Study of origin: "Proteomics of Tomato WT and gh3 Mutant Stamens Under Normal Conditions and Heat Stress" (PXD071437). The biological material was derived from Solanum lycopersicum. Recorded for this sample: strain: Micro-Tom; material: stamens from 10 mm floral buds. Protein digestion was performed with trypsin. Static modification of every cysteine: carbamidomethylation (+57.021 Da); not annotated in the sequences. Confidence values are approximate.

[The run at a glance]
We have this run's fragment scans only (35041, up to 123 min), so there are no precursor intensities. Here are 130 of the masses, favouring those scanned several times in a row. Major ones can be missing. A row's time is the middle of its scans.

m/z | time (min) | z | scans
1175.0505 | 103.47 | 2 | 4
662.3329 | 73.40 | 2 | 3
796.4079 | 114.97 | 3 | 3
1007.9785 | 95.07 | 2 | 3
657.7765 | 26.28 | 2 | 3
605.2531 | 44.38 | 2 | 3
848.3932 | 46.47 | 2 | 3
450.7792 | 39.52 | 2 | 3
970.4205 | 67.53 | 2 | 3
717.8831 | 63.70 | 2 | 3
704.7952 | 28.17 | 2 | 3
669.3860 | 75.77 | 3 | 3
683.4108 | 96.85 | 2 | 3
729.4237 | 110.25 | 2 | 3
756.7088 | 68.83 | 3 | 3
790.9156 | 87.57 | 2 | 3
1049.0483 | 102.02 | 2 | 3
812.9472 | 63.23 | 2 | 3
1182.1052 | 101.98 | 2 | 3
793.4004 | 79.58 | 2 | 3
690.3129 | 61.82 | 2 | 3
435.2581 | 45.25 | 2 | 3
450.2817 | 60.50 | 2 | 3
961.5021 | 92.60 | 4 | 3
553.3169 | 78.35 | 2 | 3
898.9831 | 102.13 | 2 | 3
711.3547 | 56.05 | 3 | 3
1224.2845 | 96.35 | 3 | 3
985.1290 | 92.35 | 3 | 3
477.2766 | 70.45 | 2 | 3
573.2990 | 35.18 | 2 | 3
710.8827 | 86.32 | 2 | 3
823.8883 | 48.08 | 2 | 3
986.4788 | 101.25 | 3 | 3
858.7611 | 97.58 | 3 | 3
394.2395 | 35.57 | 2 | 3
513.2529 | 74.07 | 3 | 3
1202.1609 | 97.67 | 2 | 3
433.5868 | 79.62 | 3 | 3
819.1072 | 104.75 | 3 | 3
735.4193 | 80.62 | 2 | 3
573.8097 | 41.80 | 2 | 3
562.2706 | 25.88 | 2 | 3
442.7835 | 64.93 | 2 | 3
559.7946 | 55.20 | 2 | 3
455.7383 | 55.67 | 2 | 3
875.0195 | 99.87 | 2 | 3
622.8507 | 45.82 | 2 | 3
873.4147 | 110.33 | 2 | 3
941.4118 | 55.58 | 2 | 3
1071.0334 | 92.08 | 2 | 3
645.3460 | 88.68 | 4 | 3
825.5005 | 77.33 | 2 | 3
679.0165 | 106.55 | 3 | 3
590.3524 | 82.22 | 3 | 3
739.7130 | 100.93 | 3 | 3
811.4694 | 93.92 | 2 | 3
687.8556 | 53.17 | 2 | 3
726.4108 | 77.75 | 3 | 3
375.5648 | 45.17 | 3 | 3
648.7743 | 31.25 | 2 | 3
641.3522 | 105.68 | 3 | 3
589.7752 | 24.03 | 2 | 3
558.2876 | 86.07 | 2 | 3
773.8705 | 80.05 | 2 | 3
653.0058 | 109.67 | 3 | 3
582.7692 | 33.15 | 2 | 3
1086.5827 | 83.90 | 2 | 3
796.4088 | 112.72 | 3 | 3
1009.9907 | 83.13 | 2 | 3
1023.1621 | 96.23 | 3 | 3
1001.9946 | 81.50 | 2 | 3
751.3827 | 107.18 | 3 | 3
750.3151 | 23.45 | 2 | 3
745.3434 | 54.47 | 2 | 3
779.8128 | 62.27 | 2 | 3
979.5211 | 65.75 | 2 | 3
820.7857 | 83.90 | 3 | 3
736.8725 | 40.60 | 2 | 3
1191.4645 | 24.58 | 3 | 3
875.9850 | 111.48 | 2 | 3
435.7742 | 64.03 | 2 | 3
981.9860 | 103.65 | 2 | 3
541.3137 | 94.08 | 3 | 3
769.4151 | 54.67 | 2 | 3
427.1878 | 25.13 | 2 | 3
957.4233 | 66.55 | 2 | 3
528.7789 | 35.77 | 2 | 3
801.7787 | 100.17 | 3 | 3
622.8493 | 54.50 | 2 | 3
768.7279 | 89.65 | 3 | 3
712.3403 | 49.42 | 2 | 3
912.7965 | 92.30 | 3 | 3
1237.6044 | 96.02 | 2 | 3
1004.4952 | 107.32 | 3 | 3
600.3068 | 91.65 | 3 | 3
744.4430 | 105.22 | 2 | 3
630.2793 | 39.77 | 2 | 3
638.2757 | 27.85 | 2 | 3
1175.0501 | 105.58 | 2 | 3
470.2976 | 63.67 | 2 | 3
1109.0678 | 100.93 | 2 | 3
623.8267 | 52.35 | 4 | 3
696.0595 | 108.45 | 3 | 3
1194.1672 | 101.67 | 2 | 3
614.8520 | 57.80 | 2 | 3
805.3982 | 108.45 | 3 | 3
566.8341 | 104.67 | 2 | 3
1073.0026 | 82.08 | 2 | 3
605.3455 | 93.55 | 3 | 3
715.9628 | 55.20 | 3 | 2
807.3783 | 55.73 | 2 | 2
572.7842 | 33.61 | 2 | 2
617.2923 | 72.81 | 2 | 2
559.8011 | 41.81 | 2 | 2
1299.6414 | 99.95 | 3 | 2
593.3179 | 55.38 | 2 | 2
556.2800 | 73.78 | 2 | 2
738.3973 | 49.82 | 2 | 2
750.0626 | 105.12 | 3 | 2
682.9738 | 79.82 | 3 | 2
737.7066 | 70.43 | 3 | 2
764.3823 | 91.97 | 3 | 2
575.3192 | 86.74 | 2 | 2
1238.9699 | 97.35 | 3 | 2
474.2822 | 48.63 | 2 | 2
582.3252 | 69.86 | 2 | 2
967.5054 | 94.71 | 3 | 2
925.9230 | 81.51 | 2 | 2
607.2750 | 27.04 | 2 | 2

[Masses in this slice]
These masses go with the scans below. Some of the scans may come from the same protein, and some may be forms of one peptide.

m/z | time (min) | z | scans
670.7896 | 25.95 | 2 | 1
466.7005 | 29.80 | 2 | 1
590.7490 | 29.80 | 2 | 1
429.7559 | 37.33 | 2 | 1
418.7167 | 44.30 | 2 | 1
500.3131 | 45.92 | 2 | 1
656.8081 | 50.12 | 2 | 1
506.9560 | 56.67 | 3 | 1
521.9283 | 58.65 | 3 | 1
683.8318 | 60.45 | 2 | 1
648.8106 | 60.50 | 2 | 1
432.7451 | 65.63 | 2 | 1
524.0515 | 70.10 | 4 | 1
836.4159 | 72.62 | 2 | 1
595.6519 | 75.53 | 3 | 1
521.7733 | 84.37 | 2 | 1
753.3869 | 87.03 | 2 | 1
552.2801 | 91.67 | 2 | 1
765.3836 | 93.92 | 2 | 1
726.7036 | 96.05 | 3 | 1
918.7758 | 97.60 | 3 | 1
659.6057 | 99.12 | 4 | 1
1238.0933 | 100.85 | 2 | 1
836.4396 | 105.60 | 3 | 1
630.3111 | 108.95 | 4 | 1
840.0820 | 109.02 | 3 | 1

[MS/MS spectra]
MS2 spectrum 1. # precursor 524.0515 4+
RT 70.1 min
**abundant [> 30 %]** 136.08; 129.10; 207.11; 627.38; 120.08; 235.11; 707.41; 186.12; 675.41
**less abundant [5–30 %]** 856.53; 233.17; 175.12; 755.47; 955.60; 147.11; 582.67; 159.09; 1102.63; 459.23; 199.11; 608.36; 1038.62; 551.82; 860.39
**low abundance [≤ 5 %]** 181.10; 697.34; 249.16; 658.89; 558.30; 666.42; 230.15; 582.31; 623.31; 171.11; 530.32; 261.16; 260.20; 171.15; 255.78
Match: AYIFGKPTIM[Oxidation]VTKPEIIR
Match confidence: confident, 99%
Alternatives: -
Source protein: GLYCOALKALOID METABOLISM 4 (GAME4, A0A3Q7J325)
What each peak is: imm. F = 120.08, imm. Y = 136.08, int(PT-CO) = 171.11, y1 = 175.12, int(PT-H2O) = 181.10, int(GK) = 186.12, int(PT) = 199.11, a2 = 207.11, int(TK) = 230.15, int(IF-CO) = 233.17, b2 = 235.11, int(IF) = 261.16, int(PTIM[Oxidation]) = 459.23, y9++ = 551.82, int(PTIM[Oxidation]V) = 558.30, y15+++ = 582.67, y10++ = 608.36, y5 = 627.38, y11++ = 658.89, y12-CH4SO++ = 675.41, y12++ = 707.41, y6 = 755.47, y7 = 856.53, y8 = 955.60, y9-CH4SO = 1038.62, y9 = 1102.63

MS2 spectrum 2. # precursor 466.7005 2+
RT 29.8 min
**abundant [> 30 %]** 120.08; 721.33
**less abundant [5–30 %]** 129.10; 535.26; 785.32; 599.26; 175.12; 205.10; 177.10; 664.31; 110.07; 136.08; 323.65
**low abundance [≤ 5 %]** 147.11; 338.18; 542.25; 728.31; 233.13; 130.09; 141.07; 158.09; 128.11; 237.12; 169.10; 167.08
Match: FGEGGM[Oxidation]YR
Match confidence: fairly confident, 95%
Alternatives: -
Source protein: GLYCOALKALOID METABOLISM 4 (GAME4, A0A3Q7J325)
What each peak is: imm. F = 120.08, imm. Y = 136.08, y1-NH3 = 158.09, y1 = 175.12, a2 = 177.10, b2 = 205.10, y2 = 338.18, y5-CH4SO = 535.26, y4 = 542.25, y5 = 599.26, y6-CH4SO = 664.31, y7-CH4SO = 721.33, y6 = 728.31, y7 = 785.32

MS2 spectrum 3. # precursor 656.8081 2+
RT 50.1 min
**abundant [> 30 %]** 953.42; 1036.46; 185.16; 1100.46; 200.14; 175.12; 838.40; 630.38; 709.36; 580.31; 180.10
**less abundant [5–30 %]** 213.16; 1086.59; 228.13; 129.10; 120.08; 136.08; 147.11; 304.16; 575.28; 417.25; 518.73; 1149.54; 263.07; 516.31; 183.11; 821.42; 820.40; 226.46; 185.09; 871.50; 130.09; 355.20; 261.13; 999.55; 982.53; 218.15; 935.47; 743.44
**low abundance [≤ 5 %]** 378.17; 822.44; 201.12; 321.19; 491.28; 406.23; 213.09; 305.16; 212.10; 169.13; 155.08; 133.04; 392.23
Match: VLM[Oxidation]DEEYLER
Match confidence: confident, 99%
Alternatives: -
Source protein: GLYCOALKALOID METABOLISM 4 (GAME4, A0A3Q7J325)
What each peak is: imm. Y = 136.08, y1 = 175.12, a2 = 185.16, b2 = 213.16, int(LM[Oxidation]) = 261.13, int(M[Oxidation]D) = 263.07, y2 = 304.16, y3 = 417.25, y4 = 580.31, y5 = 709.36, y6 = 838.40, y7 = 953.42, y8-CH4SO = 1036.46, y8 = 1100.46, y9-CH4SO = 1149.54
Probable second peptide in the scan: NLSQQNLNALAK, 2+, precursor 657.36. Ions: y1 = 147.11, y2 = 218.15, b2 = 228.13, y5 = 516.31, y7 = 743.44, y8 = 871.50, y10 = 1086.59

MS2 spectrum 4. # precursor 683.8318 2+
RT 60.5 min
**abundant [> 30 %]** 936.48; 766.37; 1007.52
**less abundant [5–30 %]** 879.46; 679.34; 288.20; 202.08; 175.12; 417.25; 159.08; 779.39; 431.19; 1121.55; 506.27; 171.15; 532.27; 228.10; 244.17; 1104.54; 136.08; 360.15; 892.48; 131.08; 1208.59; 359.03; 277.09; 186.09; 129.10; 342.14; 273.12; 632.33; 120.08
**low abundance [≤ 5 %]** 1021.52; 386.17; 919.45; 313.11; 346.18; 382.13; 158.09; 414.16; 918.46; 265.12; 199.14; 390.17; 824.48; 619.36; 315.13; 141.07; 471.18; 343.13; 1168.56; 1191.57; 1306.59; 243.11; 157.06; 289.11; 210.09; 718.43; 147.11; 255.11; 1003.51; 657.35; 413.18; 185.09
Match: ASSNAGLSFDEIR
Match confidence: confident, 99%
Alternatives: -
Source protein: GLYCOALKALOID METABOLISM 4 (GAME4, A0A3Q7J325)
What each peak is: imm. F = 120.08, a2 = 131.08, b2-H2O = 141.07, y1-NH3 = 158.09, b2 = 159.08, y1 = 175.12, int(NA) = 186.09, int(SN) = 202.08, b3-H2O = 228.10, int(NAG) = 243.11, int(SNA-H2O) = 255.11, int(SNA) = 273.12, y2 = 288.20, int(SSN) = 289.11, b4-H2O = 342.14, b4-NH3 = 343.13, b4 = 360.15, b5-H2O = 413.18, b5-NH3 = 414.16, y3 = 417.25, b5 = 431.19, b6-NH3 = 471.18, y4 = 532.27, y5 = 679.34, y6 = 766.37, y7 = 879.46, y8-H2O = 918.46, y8-NH3 = 919.45, y8 = 936.48, y9 = 1007.52, y10-NH3 = 1104.54, y10 = 1121.55, y11-NH3 = 1191.57, y11 = 1208.59

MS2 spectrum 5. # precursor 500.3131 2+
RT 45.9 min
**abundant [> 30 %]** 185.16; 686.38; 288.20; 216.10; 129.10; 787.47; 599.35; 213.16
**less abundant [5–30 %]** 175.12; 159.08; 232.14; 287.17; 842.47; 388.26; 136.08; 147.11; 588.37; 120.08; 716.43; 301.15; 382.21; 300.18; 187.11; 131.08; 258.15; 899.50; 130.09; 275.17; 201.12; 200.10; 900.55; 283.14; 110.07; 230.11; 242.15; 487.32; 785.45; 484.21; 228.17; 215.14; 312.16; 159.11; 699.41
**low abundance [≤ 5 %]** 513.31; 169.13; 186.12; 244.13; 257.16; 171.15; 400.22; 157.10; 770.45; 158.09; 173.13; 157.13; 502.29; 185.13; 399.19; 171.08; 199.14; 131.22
Match: VLAQTVLQK
Match confidence: confident, 99%
Alternatives: -
Source protein: WPP domain-containing protein (LOC101248044, A0A3Q7EHM0)
What each peak is: y1-H2O = 129.10, y1-NH3 = 130.09, y1 = 147.11, a2 = 185.16, b2 = 213.16, y2-H2O = 257.16, y2-NH3 = 258.15, y2 = 275.17, int(AQT-H2O) = 283.14, int(AQT) = 301.15, y3 = 388.26, int(AQTV) = 400.22, y4 = 487.32, b5 = 513.31, y5 = 588.37, y6-NH3 = 699.41, y6 = 716.43, y7-NH3 = 770.45, y7 = 787.47, y8 = 900.55
Probable second peptide in the scan: TGGVSPVDLR, 2+, precursor 500.78. Ions: b2 = 159.08, y1 = 175.12, b3 = 216.10, y2 = 288.20, y5 = 599.35, y6 = 686.38, y7 = 785.45, y8 = 842.47, y9 = 899.50

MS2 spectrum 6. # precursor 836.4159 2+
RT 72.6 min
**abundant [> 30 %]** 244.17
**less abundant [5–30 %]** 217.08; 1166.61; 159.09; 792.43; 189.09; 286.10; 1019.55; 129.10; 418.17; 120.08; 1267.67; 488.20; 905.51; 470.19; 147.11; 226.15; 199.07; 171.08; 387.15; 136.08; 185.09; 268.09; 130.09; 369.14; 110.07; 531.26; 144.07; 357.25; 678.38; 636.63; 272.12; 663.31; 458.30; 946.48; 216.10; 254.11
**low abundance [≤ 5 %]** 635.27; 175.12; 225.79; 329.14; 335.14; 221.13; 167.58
Match: DTSTTFNINGYTIPK
Match confidence: confident, 99%
Alternatives: -
Source protein: GLYCOALKALOID METABOLISM 4 (GAME4, A0A3Q7J325)
What each peak is: imm. F = 120.08, y1-H2O = 129.10, y1-NH3 = 130.09, imm. Y = 136.08, y1 = 147.11, a2 = 189.09, b2-H2O = 199.07, b2 = 217.08, y2-H2O = 226.15, y2 = 244.17, b3-H2O = 286.10, int(NGY) = 335.14, y3 = 357.25, b4-H2O = 387.15, y4 = 458.30, b5-H2O = 488.20, y6 = 678.38, y7 = 792.43, y8 = 905.51, y9 = 1019.55, y10 = 1166.61, y11 = 1267.67

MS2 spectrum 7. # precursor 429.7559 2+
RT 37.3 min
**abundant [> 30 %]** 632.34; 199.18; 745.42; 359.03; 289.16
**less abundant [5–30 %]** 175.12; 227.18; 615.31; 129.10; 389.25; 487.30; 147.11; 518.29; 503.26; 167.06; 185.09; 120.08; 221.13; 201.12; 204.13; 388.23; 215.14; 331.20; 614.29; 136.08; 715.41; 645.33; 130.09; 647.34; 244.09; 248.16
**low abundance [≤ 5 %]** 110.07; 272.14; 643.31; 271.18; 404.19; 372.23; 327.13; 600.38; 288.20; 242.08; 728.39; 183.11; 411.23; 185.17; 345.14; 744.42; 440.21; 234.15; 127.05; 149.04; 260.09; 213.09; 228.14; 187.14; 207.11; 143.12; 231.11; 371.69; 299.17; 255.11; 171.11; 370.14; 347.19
Match: IINETLR
Match confidence: confident, 98%
Alternatives: -
Source protein: GLYCOALKALOID METABOLISM 4 (GAME4, A0A3Q7J325)
What each peak is: y1 = 175.12, int(TL-CO) = 187.14, a2 = 199.18, int(TL) = 215.14, b2 = 227.18, int(IN) = 228.14, int(NE) = 244.09, y2-NH3 = 271.18, y2 = 288.20, int(NET-H2O) = 327.13, int(NET) = 345.14, y3-NH3 = 372.23, y3 = 389.25, y4 = 518.29, y5-NH3 = 615.31, y5 = 632.34, y6-NH3 = 728.39, y6 = 745.42

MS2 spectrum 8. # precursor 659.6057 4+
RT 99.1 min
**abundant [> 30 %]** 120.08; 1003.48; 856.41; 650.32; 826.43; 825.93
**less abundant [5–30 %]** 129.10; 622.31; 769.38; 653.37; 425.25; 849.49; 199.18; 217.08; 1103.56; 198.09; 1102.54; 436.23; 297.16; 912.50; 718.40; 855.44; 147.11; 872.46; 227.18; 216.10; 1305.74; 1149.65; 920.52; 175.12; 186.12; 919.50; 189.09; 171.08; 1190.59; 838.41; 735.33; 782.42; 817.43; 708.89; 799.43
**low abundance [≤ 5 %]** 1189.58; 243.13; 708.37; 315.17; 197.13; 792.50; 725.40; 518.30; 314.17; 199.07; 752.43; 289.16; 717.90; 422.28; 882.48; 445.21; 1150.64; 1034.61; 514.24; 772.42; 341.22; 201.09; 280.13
Match: LLNVNGNFISEEGVDELKEIFKK
Match confidence: confident, 99%
Alternatives: -
Source protein: WPP domain-containing protein (LOC101248044, A0A3Q7EHM0)
What each peak is: imm. F = 120.08, y1-H2O = 129.10, y1 = 147.11, a2 = 199.18, b2 = 227.18, b3 = 341.22, y3 = 422.28, y11++ = 653.37, b7-NH3 = 708.37, y12-H2O++ = 708.89, y12++ = 717.90, b7 = 725.40, y13++ = 782.42, y6 = 792.50, y14++ = 825.93, y14++ isotope = 826.43, b8-NH3 = 855.44, b8 = 872.46, y15++ = 882.48, y9 = 1149.65, y11 = 1305.74
Probable second peptide in the scan: AEIVKEELFAPVLYVMK, 3+, precursor 660.37. Ions: b2 = 201.09, b3 = 314.17, y6 = 752.43, y7 = 849.49, b8 = 912.50

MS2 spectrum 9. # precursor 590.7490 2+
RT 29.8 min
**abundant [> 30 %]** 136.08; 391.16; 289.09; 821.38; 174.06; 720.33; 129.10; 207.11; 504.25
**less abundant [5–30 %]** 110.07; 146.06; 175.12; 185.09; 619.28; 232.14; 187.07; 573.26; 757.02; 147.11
Match: [Acetyl]-MDATTDNSQR
Match confidence: confident, 99%
Alternatives: -
Source protein: WPP domain-containing protein (LOC101248044, A0A3Q7EHM0)
What each peak is: a1 = 146.06, b1 = 174.06, y1 = 175.12, int(DA) = 187.07, b2 = 289.09, y4 = 504.25, y5 = 619.28, y6 = 720.33, y7 = 821.38

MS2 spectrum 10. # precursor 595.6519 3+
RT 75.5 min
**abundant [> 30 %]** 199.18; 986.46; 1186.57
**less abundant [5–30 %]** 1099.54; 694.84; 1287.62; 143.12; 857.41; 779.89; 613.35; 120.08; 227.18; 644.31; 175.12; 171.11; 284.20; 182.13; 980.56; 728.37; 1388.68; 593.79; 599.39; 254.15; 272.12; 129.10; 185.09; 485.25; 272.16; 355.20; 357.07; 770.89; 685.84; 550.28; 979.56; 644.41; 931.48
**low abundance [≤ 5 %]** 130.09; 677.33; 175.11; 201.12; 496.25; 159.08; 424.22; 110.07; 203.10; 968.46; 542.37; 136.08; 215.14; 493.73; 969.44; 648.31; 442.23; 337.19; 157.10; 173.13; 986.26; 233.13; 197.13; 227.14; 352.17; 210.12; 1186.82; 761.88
Match: LIGLTTSIEEDKYFR
Match confidence: confident, 99%
Alternatives: -
Source protein: GLYCOALKALOID METABOLISM 4 (GAME4, A0A3Q7J325)
What each peak is: imm. F = 120.08, imm. Y = 136.08, int(IG-CO) = 143.12, int(IG) = 171.11, int(SI-CO) = 173.13, int(TT-CO) = 175.11, y1 = 175.12, int(TT-H2O) = 185.09, int(LT-H2O) = 197.13, a2 = 199.18, int(SI) = 201.12, int(TT) = 203.10, int(LT) = 215.14, b2 = 227.18, int(GLT-H2O) = 254.15, int(GLT) = 272.16, b3 = 284.20, y3 = 485.25, y7++ = 493.73, y8++ = 550.28, y9++ = 593.79, y4 = 613.35, y10++ = 644.31, y11-H2O++ = 685.84, y11++ = 694.84, y5 = 728.37, y13-H2O++ = 770.89, y13++ = 779.89, y6 = 857.41, y7-H2O = 968.46, y7-NH3 = 969.44, y7 = 986.46, y8 = 1099.54, y9 = 1186.57, y10 = 1287.62, y11 = 1388.68

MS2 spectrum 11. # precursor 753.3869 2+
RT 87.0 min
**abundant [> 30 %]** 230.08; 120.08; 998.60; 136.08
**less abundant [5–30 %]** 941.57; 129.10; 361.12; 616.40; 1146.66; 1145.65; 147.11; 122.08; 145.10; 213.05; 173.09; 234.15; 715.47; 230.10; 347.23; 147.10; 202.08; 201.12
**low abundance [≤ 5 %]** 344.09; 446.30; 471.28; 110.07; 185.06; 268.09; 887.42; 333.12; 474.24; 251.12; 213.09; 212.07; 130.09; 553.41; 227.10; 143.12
Match: DNMFGPEVGLVLSK
Match confidence: confident, 99%
Alternatives: -
Source protein: WPP domain-containing protein (LOC101248044, A0A3Q7EHM0)
What each peak is: imm. F = 120.08, y1-H2O = 129.10, y1-NH3 = 130.09, y1 = 147.11, int(LS) = 201.12, a2 = 202.08, b2-H2O = 212.07, b2-NH3 = 213.05, int(PE) = 227.10, b2 = 230.08, y2 = 234.15, a3 = 333.12, b3-NH3 = 344.09, y3 = 347.23, b3 = 361.12, y4 = 446.30, y9++ = 471.28, y6 = 616.40, y7 = 715.47, y9 = 941.57, y10 = 998.60, y11 = 1145.65, y11 isotope = 1146.66

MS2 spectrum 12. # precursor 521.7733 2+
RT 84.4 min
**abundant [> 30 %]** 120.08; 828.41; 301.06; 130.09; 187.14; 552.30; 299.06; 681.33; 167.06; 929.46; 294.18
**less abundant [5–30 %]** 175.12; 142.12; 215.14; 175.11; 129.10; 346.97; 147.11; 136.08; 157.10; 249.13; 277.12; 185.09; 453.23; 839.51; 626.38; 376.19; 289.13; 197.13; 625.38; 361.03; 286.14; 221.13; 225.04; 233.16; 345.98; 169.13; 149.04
Match: LTFEVFMR
Match confidence: confident, 99%
Alternatives: -
Source protein: GLYCOALKALOID METABOLISM 4 (GAME4, A0A3Q7J325)
What each peak is: imm. F = 120.08, y1 = 175.12, a2 = 187.14, b2-H2O = 197.13, b2 = 215.14, int(TF-CO) = 221.13, int(TF) = 249.13, int(FE) = 277.12, y2-NH3 = 289.13, int(FEV) = 376.19, y3 = 453.23, y4 = 552.30, y5 = 681.33, y6 = 828.41, y7 = 929.46

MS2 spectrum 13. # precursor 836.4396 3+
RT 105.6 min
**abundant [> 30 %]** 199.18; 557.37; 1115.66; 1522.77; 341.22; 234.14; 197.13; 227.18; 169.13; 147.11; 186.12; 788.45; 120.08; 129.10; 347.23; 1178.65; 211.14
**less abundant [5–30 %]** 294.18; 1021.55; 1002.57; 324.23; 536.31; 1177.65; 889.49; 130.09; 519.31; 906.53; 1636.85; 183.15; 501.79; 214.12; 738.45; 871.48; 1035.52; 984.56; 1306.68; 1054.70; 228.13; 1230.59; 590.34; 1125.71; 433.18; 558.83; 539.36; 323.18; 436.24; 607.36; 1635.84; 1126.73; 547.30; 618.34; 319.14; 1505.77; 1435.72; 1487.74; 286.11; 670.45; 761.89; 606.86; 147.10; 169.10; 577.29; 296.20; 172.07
Compared with scan 8, the neutral mass is about 128.10 Da lighter. Shared peaks include that scan's b2, b3 and y1. Moved by the same mass, divided by the ion's charge: that scan's y3 to 294.18 (y2 here), y9 to 1021.55 (y8 here), y11 to 1177.65 (y10 here), y14++ to 761.89 (y13++ here).
Match: LLNVNGNFISEEGVDELKEIFK
Match confidence: confident, 99%
Alternatives: -
Source protein: WPP domain-containing protein (LOC101248044, A0A3Q7EHM0)
What each peak is: imm. F = 120.08, y1-H2O = 129.10, y1-NH3 = 130.09, y1 = 147.11, a2 = 199.18, b2 = 227.18, int(NGN) = 286.11, y2 = 294.18, int(GNF) = 319.14, b3 = 341.22, int(NGNF) = 433.18, y4 = 536.31, y13++ = 761.89, y7-NH3 = 889.49, y7 = 906.53, y8 = 1021.55, y10 = 1177.65, y11 = 1306.68, y12 = 1435.72, y13 = 1522.77, y14 = 1635.84, y14 isotope = 1636.85

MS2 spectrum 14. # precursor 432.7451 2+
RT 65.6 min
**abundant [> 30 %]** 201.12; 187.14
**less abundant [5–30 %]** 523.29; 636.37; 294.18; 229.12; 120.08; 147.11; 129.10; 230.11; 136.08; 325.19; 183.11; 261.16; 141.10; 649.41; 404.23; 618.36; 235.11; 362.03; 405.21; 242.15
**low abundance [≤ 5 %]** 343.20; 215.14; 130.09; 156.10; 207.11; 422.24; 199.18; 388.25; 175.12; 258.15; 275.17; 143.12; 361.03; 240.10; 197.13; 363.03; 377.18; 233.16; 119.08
Match: DLITQFK
Match confidence: tentative, 50%
Alternatives: DLLTQFK - tentative, 50%
The I/L forms fit the peaks equally well.
Source protein: Molybdate-anion transporter (LOC101268078, A0A3Q7G9R5)
What each peak is (best match): imm. F = 120.08, y1-H2O = 129.10, y1-NH3 = 130.09, y1 = 147.11, int(IT-CO) = 187.14, int(IT-H2O) = 197.13, a2 = 201.12, int(IT) = 215.14, b2 = 229.12, int(TQ) = 230.11, y2 = 294.18, int(ITQ-H2O) = 325.19, int(ITQ) = 343.20, int(TQF) = 377.18, y3-H2O = 404.23, y3-NH3 = 405.21, y3 = 422.24, y4 = 523.29, y5-H2O = 618.36, y5 = 636.37

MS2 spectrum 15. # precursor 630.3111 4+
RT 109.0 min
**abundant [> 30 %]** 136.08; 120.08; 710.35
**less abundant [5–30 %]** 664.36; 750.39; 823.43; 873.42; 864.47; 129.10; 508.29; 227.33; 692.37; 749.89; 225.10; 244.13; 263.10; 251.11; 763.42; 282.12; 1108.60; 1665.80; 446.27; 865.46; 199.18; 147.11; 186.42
Match: SHGLLSDYFDYIDKTVSSTLEK
Match confidence: confident, 99%
Alternatives: -
Source protein: GLYCOALKALOID METABOLISM 4 (GAME4, A0A3Q7J325)
What each peak is: imm. F = 120.08, y1-H2O = 129.10, imm. Y = 136.08, y1 = 147.11, b2 = 225.10, int(DK) = 244.13, int(FD) = 263.10, b3 = 282.12, b5 = 508.29, y6 = 664.36, y12++ = 692.37, b7 = 710.35, y13++ = 749.89, y7 = 763.42, y14++ = 823.43, y8 = 864.47, b8 = 873.42

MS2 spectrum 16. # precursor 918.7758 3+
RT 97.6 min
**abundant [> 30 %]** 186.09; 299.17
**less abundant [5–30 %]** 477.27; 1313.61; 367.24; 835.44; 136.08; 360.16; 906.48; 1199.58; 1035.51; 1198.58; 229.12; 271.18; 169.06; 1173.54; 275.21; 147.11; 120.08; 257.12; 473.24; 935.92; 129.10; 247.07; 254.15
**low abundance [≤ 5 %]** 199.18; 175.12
Match: ANIIDMLLSNNNQDYEANMLSDKK
Match confidence: fairly confident, 90%
Alternatives: -
Source protein: GLYCOALKALOID METABOLISM 4 (GAME4, A0A3Q7J325)
What each peak is: y1-H2O = 129.10, imm. Y = 136.08, y1 = 147.11, b2-NH3 = 169.06, b2 = 186.09, int(ID) = 229.12, int(DM) = 247.07, a3 = 271.18, y2 = 275.21, b3 = 299.17, int(IDM) = 360.16, int(IIDM) = 473.24, y4 = 477.27, y7 = 835.44, y8 = 906.48, y16++ = 935.92, y9 = 1035.51, y10 = 1198.58, y10 isotope = 1199.58, y11 = 1313.61

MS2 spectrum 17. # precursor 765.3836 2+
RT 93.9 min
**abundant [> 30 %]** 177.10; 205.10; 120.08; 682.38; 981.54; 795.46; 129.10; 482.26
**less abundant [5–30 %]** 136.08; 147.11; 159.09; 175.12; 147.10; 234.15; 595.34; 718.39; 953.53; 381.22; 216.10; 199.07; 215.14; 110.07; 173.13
Match: GFESQWLSLTFSK
Match confidence: confident, 99%
Alternatives: -
Source protein: Molybdate-anion transporter (LOC101268078, A0A3Q7G9R5)
What each peak is: imm. F = 120.08, y1-H2O = 129.10, y1 = 147.11, imm. W = 159.09, a2 = 177.10, b2 = 205.10, int(LT) = 215.14, int(SQ) = 216.10, y2 = 234.15, y3 = 381.22, y4 = 482.26, y5 = 595.34, y6 = 682.38, y7 = 795.46, y8 = 981.54

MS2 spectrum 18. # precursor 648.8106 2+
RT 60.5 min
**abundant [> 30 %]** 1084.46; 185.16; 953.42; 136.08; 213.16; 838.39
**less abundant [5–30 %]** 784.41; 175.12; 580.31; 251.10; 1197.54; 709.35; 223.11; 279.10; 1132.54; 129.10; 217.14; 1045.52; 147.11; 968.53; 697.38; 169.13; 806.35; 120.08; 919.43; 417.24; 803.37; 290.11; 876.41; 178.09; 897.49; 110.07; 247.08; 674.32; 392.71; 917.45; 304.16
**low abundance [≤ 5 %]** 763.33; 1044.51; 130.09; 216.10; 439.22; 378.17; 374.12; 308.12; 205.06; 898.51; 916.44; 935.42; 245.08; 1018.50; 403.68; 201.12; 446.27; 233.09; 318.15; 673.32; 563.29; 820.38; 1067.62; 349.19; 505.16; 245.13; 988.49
Relative to scan 3, the neutral mass is about 15.99 Da lighter. Shared peaks include scan 3's b2, y1, y2, y3, y4, y5, y6 and y7. Shifted by that mass: that scan's y8 to 1084.46.
Match: VLMDEEYLER
Match confidence: confident, 99%
Alternatives: -
Source protein: GLYCOALKALOID METABOLISM 4 (GAME4, A0A3Q7J325)
What each peak is: imm. Y = 136.08, y1 = 175.12, a2 = 185.16, b2 = 213.16, int(LM-CO) = 217.14, int(DE) = 245.08, int(LM) = 245.13, int(MD) = 247.08, y2 = 304.16, int(DEE) = 374.12, y3 = 417.24, int(MDEE) = 505.16, y4-NH3 = 563.29, y4 = 580.31, y5 = 709.35, y6-H2O = 820.38, y6 = 838.39, y7-H2O = 935.42, y7 = 953.42, y8 = 1084.46, y9 = 1197.54

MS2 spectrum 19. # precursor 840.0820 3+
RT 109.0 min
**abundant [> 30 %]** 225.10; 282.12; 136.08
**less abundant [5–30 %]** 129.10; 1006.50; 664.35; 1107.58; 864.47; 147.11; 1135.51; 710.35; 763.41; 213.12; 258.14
The same neutral mass as scan 15, at another charge and at about the same time. Recurring here: scan 15's b2, b3, b7, y1, y6, y7 and y8.
Match: SHGLLSDYFDYIDKTVSSTLEK
Match confidence: fairly confident, 90%
Alternatives: -
Source protein: GLYCOALKALOID METABOLISM 4 (GAME4, A0A3Q7J325)
What each peak is: y1-H2O = 129.10, imm. Y = 136.08, y1 = 147.11, b2 = 225.10, y2-H2O = 258.14, b3 = 282.12, y6 = 664.35, b7 = 710.35, y7 = 763.41, y8 = 864.47, y10 = 1107.58, b10 = 1135.51

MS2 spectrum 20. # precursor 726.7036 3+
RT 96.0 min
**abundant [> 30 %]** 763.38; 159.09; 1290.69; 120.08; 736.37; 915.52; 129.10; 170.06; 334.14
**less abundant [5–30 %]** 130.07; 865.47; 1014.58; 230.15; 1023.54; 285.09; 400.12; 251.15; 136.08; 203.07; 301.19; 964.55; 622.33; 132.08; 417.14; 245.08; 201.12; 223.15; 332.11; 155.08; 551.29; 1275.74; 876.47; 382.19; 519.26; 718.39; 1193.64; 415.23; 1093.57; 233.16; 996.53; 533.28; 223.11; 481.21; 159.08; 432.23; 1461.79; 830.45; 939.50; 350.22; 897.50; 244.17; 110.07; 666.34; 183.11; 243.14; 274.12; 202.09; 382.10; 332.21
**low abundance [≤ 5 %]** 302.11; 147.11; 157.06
Match: WDDIETKPGIFLPFSMGPK
Match confidence: confident, 99%
Alternatives: -
Source protein: GLYCOALKALOID METABOLISM 4 (GAME4, A0A3Q7J325)
What each peak is: imm. F = 120.08, y1-H2O = 129.10, y1 = 147.11, int(PG) = 155.08, imm. W = 159.09, int(TK) = 230.15, int(IE) = 243.14, y2 = 244.17, a2 = 274.12, y3 = 301.19, b2 = 302.11, y7++ = 382.19, int(PGIF) = 415.23, b3 = 417.14, y4 = 432.23, y5 = 519.26, y6 = 666.34, y7 = 763.38, y8 = 876.47, y9 = 1023.54, y11 = 1193.64, y12 = 1290.69
Probable second peptide in the scan: HLVGGSANISDEIFGEFIVPEKAETLK, 4+, precursor 725.88. Ions: b2 = 251.15, b3 = 350.22, b6 = 551.29, b7 = 622.33, b8 = 736.37, y8 = 915.52, y9 = 1014.58

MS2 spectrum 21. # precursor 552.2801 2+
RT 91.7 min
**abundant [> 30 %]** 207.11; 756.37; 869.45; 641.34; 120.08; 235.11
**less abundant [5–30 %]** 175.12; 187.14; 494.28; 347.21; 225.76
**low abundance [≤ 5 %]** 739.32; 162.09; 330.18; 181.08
Match: SFIDFFATR
Match confidence: confident, 99%
Alternatives: -
Source protein: GLYCOALKALOID METABOLISM 4 (GAME4, A0A3Q7J325)
What each peak is: imm. F = 120.08, y1 = 175.12, a2 = 207.11, b2 = 235.11, b3-H2O = 330.18, y3 = 347.21, y4 = 494.28, y5 = 641.34, y6 = 756.37, y7 = 869.45

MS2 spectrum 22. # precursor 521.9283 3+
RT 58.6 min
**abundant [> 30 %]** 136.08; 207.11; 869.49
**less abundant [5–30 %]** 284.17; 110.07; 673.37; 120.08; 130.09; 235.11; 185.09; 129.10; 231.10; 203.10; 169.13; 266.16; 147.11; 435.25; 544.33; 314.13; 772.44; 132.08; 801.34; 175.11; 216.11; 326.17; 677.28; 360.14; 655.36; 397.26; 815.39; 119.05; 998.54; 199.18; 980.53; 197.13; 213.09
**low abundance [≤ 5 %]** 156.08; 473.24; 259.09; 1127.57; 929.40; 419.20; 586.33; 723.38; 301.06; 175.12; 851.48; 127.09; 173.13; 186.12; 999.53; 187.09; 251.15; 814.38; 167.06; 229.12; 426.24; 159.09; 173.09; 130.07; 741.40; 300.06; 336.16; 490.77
Match: YATTEEPVEFLHK
Match confidence: confident, 99%
Alternatives: -
Source protein: GLYCOALKALOID METABOLISM 4 (GAME4, A0A3Q7J325)
What each peak is: imm. H = 110.07, imm. F = 120.08, y1-H2O = 129.10, y1-NH3 = 130.09, imm. Y = 136.08, y1 = 147.11, int(PV-CO) = 169.13, int(AT) = 173.09, int(TT-CO) = 175.11, int(TT-H2O) = 185.09, int(PV) = 197.13, int(TT) = 203.10, a2 = 207.11, int(TE-H2O) = 213.09, int(VE) = 229.12, int(TE) = 231.10, b2 = 235.11, int(LH) = 251.15, int(EE) = 259.09, y2-H2O = 266.16, y2 = 284.17, int(EPV) = 326.17, b3 = 336.16, int(TEE) = 360.14, y3 = 397.26, b4-H2O = 419.20, y7-H2O++ = 426.24, y7++ = 435.25, int(PVEF) = 473.24, y8-H2O++ = 490.77, y4 = 544.33, int(PVEFL) = 586.33, y5-H2O = 655.36, y5 = 673.37, b6-H2O = 677.28, int(PVEFLH) = 723.38, y6 = 772.44, y7-H2O = 851.48, y7 = 869.49, y8-H2O = 980.53, y8 = 998.54, y9 = 1127.57

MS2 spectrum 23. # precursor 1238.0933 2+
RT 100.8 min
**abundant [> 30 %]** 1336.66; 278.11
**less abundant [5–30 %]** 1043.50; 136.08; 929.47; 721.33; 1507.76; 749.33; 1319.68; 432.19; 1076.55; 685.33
Match: YNIPNGYM[Oxidation]GLPYFGNTLSYFK
Match confidence: tentative, 60%
Alternatives: -
Source protein: GLYCOALKALOID METABOLISM 4 (GAME4, A0A3Q7J325), if the peptide is right
What each peak is: imm. Y = 136.08, b2 = 278.11, int(PNGY) = 432.19, y8 = 929.47, y9 = 1076.55, y11 = 1336.66

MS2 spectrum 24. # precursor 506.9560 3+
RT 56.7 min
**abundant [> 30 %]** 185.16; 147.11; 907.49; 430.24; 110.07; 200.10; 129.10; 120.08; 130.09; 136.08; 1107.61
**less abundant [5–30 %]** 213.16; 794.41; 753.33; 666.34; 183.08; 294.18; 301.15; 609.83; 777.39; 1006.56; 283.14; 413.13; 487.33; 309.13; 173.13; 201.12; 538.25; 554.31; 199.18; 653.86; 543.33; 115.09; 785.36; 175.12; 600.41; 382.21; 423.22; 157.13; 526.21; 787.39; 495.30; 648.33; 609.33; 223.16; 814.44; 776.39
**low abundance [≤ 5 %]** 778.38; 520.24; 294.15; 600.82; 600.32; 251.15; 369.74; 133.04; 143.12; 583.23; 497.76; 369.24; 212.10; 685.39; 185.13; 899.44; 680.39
Relative to scan 5, the neutral mass is about 519.23 Da heavier. Recurring here: that scan's b2 and y1. Moved by the same mass: scan 5's y2 to 794.41 (y6 here), y3 to 907.49 (y7 here), y4 to 1006.56 (y8 here), y5 to 1107.61 (y9 here).
Match: VLAQTVLQKDEFK
Match confidence: confident, 99%
Alternatives: -
Source protein: WPP domain-containing protein (LOC101248044, A0A3Q7EHM0)
What each peak is: imm. F = 120.08, y1-H2O = 129.10, y1-NH3 = 130.09, y1 = 147.11, int(LA-CO) = 157.13, int(TV-CO) = 173.13, int(LA) = 185.13, a2 = 185.16, int(AQ) = 200.10, int(TV) = 201.12, b2 = 213.16, int(AQT-H2O) = 283.14, y2 = 294.18, int(AQT) = 301.15, y3 = 423.22, b5-H2O = 495.30, y4-H2O = 520.24, y4 = 538.25, y9++ = 554.31, y10-H2O++ = 609.33, y10-NH3++ = 609.83, y5-H2O = 648.33, y11++ = 653.86, y5 = 666.34, y6-H2O = 776.39, y6 = 794.41, y7 = 907.49, y8 = 1006.56, y9 = 1107.61
Probable second peptide in the scan: GNHLPYGQDFTNHIPTGR, 4+, precursor 506.75. Ions: y1 = 175.12, b3 = 309.13, y4 = 430.24, y5 = 543.33, y6 = 680.39

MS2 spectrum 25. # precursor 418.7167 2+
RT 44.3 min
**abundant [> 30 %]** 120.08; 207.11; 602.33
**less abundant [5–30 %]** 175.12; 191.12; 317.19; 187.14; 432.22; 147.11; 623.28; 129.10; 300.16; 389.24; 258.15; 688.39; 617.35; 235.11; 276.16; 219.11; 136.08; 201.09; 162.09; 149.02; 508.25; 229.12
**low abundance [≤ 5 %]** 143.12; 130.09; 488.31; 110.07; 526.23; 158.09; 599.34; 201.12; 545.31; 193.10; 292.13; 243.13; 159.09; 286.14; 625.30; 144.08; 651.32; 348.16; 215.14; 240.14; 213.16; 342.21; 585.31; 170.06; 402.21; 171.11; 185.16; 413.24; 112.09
Match: SFGIDAAR
Match confidence: confident, 99%
Alternatives: -
Source protein: WPP domain-containing protein (LOC101248044, A0A3Q7EHM0)
What each peak is: imm. R-NH3 = 112.09, imm. F = 120.08, int(GI-CO) = 143.12, y1-NH3 = 158.09, int(GI) = 171.11, y1 = 175.12, a2 = 207.11, b2 = 235.11, int(GID) = 286.14, b3 = 292.13, int(IDA) = 300.16, y3 = 317.19, y4 = 432.22, y5 = 545.31, y6 = 602.33

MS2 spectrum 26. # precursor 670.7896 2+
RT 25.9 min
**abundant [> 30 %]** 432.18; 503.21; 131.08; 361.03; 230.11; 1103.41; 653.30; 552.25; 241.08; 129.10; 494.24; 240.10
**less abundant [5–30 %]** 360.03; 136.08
Match: QEASVDAHAPDSN
Match confidence: tentative, 60%
Alternatives: -
Source protein: WPP domain-containing protein (LOC101248044, A0A3Q7EHM0), if the peptide is right
What each peak is: a2 = 230.11, b2-H2O = 240.10, b2-NH3 = 241.08, y4 = 432.18, y5 = 503.21, b11-H2O++ = 552.25

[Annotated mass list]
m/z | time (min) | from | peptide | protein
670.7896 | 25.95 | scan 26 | QEASVDAHAPDSN (uncertain) | WPP domain-containing protein (A0A3Q7EHM0), if the peptide is right
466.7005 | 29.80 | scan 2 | FGEGGM[Oxidation]YR | GAME4
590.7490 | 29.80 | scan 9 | [Acetyl]-MDATTDNSQR | WPP domain-containing protein (A0A3Q7EHM0)
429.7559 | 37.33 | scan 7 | IINETLR | GAME4
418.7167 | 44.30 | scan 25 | SFGIDAAR | WPP domain-containing protein (A0A3Q7EHM0)
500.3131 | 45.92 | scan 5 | VLAQTVLQK | WPP domain-containing protein (A0A3Q7EHM0)
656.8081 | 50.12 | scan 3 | VLM[Oxidation]DEEYLER | GAME4
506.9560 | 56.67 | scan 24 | VLAQTVLQKDEFK | WPP domain-containing protein (A0A3Q7EHM0)
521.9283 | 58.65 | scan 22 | YATTEEPVEFLHK | GAME4
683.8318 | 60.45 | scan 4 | ASSNAGLSFDEIR | GAME4
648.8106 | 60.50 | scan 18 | VLMDEEYLER | GAME4
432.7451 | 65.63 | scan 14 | DLITQFK (I or L uncertain) | Molybdate-anion transporter (A0A3Q7G9R5)
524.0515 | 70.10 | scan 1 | AYIFGKPTIM[Oxidation]VTKPEIIR | GAME4
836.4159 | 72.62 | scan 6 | DTSTTFNINGYTIPK | GAME4
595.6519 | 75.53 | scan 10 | LIGLTTSIEEDKYFR | GAME4
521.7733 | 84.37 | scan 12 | LTFEVFMR | GAME4
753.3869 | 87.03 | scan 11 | DNMFGPEVGLVLSK | WPP domain-containing protein (A0A3Q7EHM0)
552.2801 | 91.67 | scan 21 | SFIDFFATR | GAME4
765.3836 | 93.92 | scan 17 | GFESQWLSLTFSK | Molybdate-anion transporter (A0A3Q7G9R5)
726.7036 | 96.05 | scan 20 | WDDIETKPGIFLPFSMGPK | GAME4
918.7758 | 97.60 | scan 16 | ANIIDMLLSNNNQDYEANMLSDKK | GAME4
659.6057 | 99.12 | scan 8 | LLNVNGNFISEEGVDELKEIFKK | WPP domain-containing protein (A0A3Q7EHM0)
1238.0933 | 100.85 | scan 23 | YNIPNGYM[Oxidation]GLPYFGNTLSYFK (uncertain) | GAME4, if the peptide is right
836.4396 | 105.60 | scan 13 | LLNVNGNFISEEGVDELKEIFK | WPP domain-containing protein (A0A3Q7EHM0)
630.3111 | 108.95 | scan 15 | SHGLLSDYFDYIDKTVSSTLEK | GAME4
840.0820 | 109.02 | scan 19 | SHGLLSDYFDYIDKTVSSTLEK | GAME4

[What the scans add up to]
- Scans 1, 2, 3, 4, 6, 7, 10, 12, 15, 16, 18, 19, 20, 21 and 22: 13 peptides of GLYCOALKALOID METABOLISM 4 (GAME4, A0A3Q7J325). These scans cover residues 70-104, 106-115, 124-138, 146-180, 184-191, 263-286, 335-347, 355-361, 372-386 and 415-433 of its 487 residues. Scan 23 may belong here too.
- Scans 5, 8, 9, 11, 13, 24 and 25: 7 peptides of WPP domain-containing protein (LOC101248044, A0A3Q7EHM0). These scans cover residues 1-10, 163-170, 335-348 and 458-493 of its 550 residues. Scan 26 may belong here too.
- Scans 14 and 17: 2 peptides of Molybdate-anion transporter (LOC101268078, A0A3Q7G9R5). These scans cover residues 158-170 and 232-238 of its 462 residues.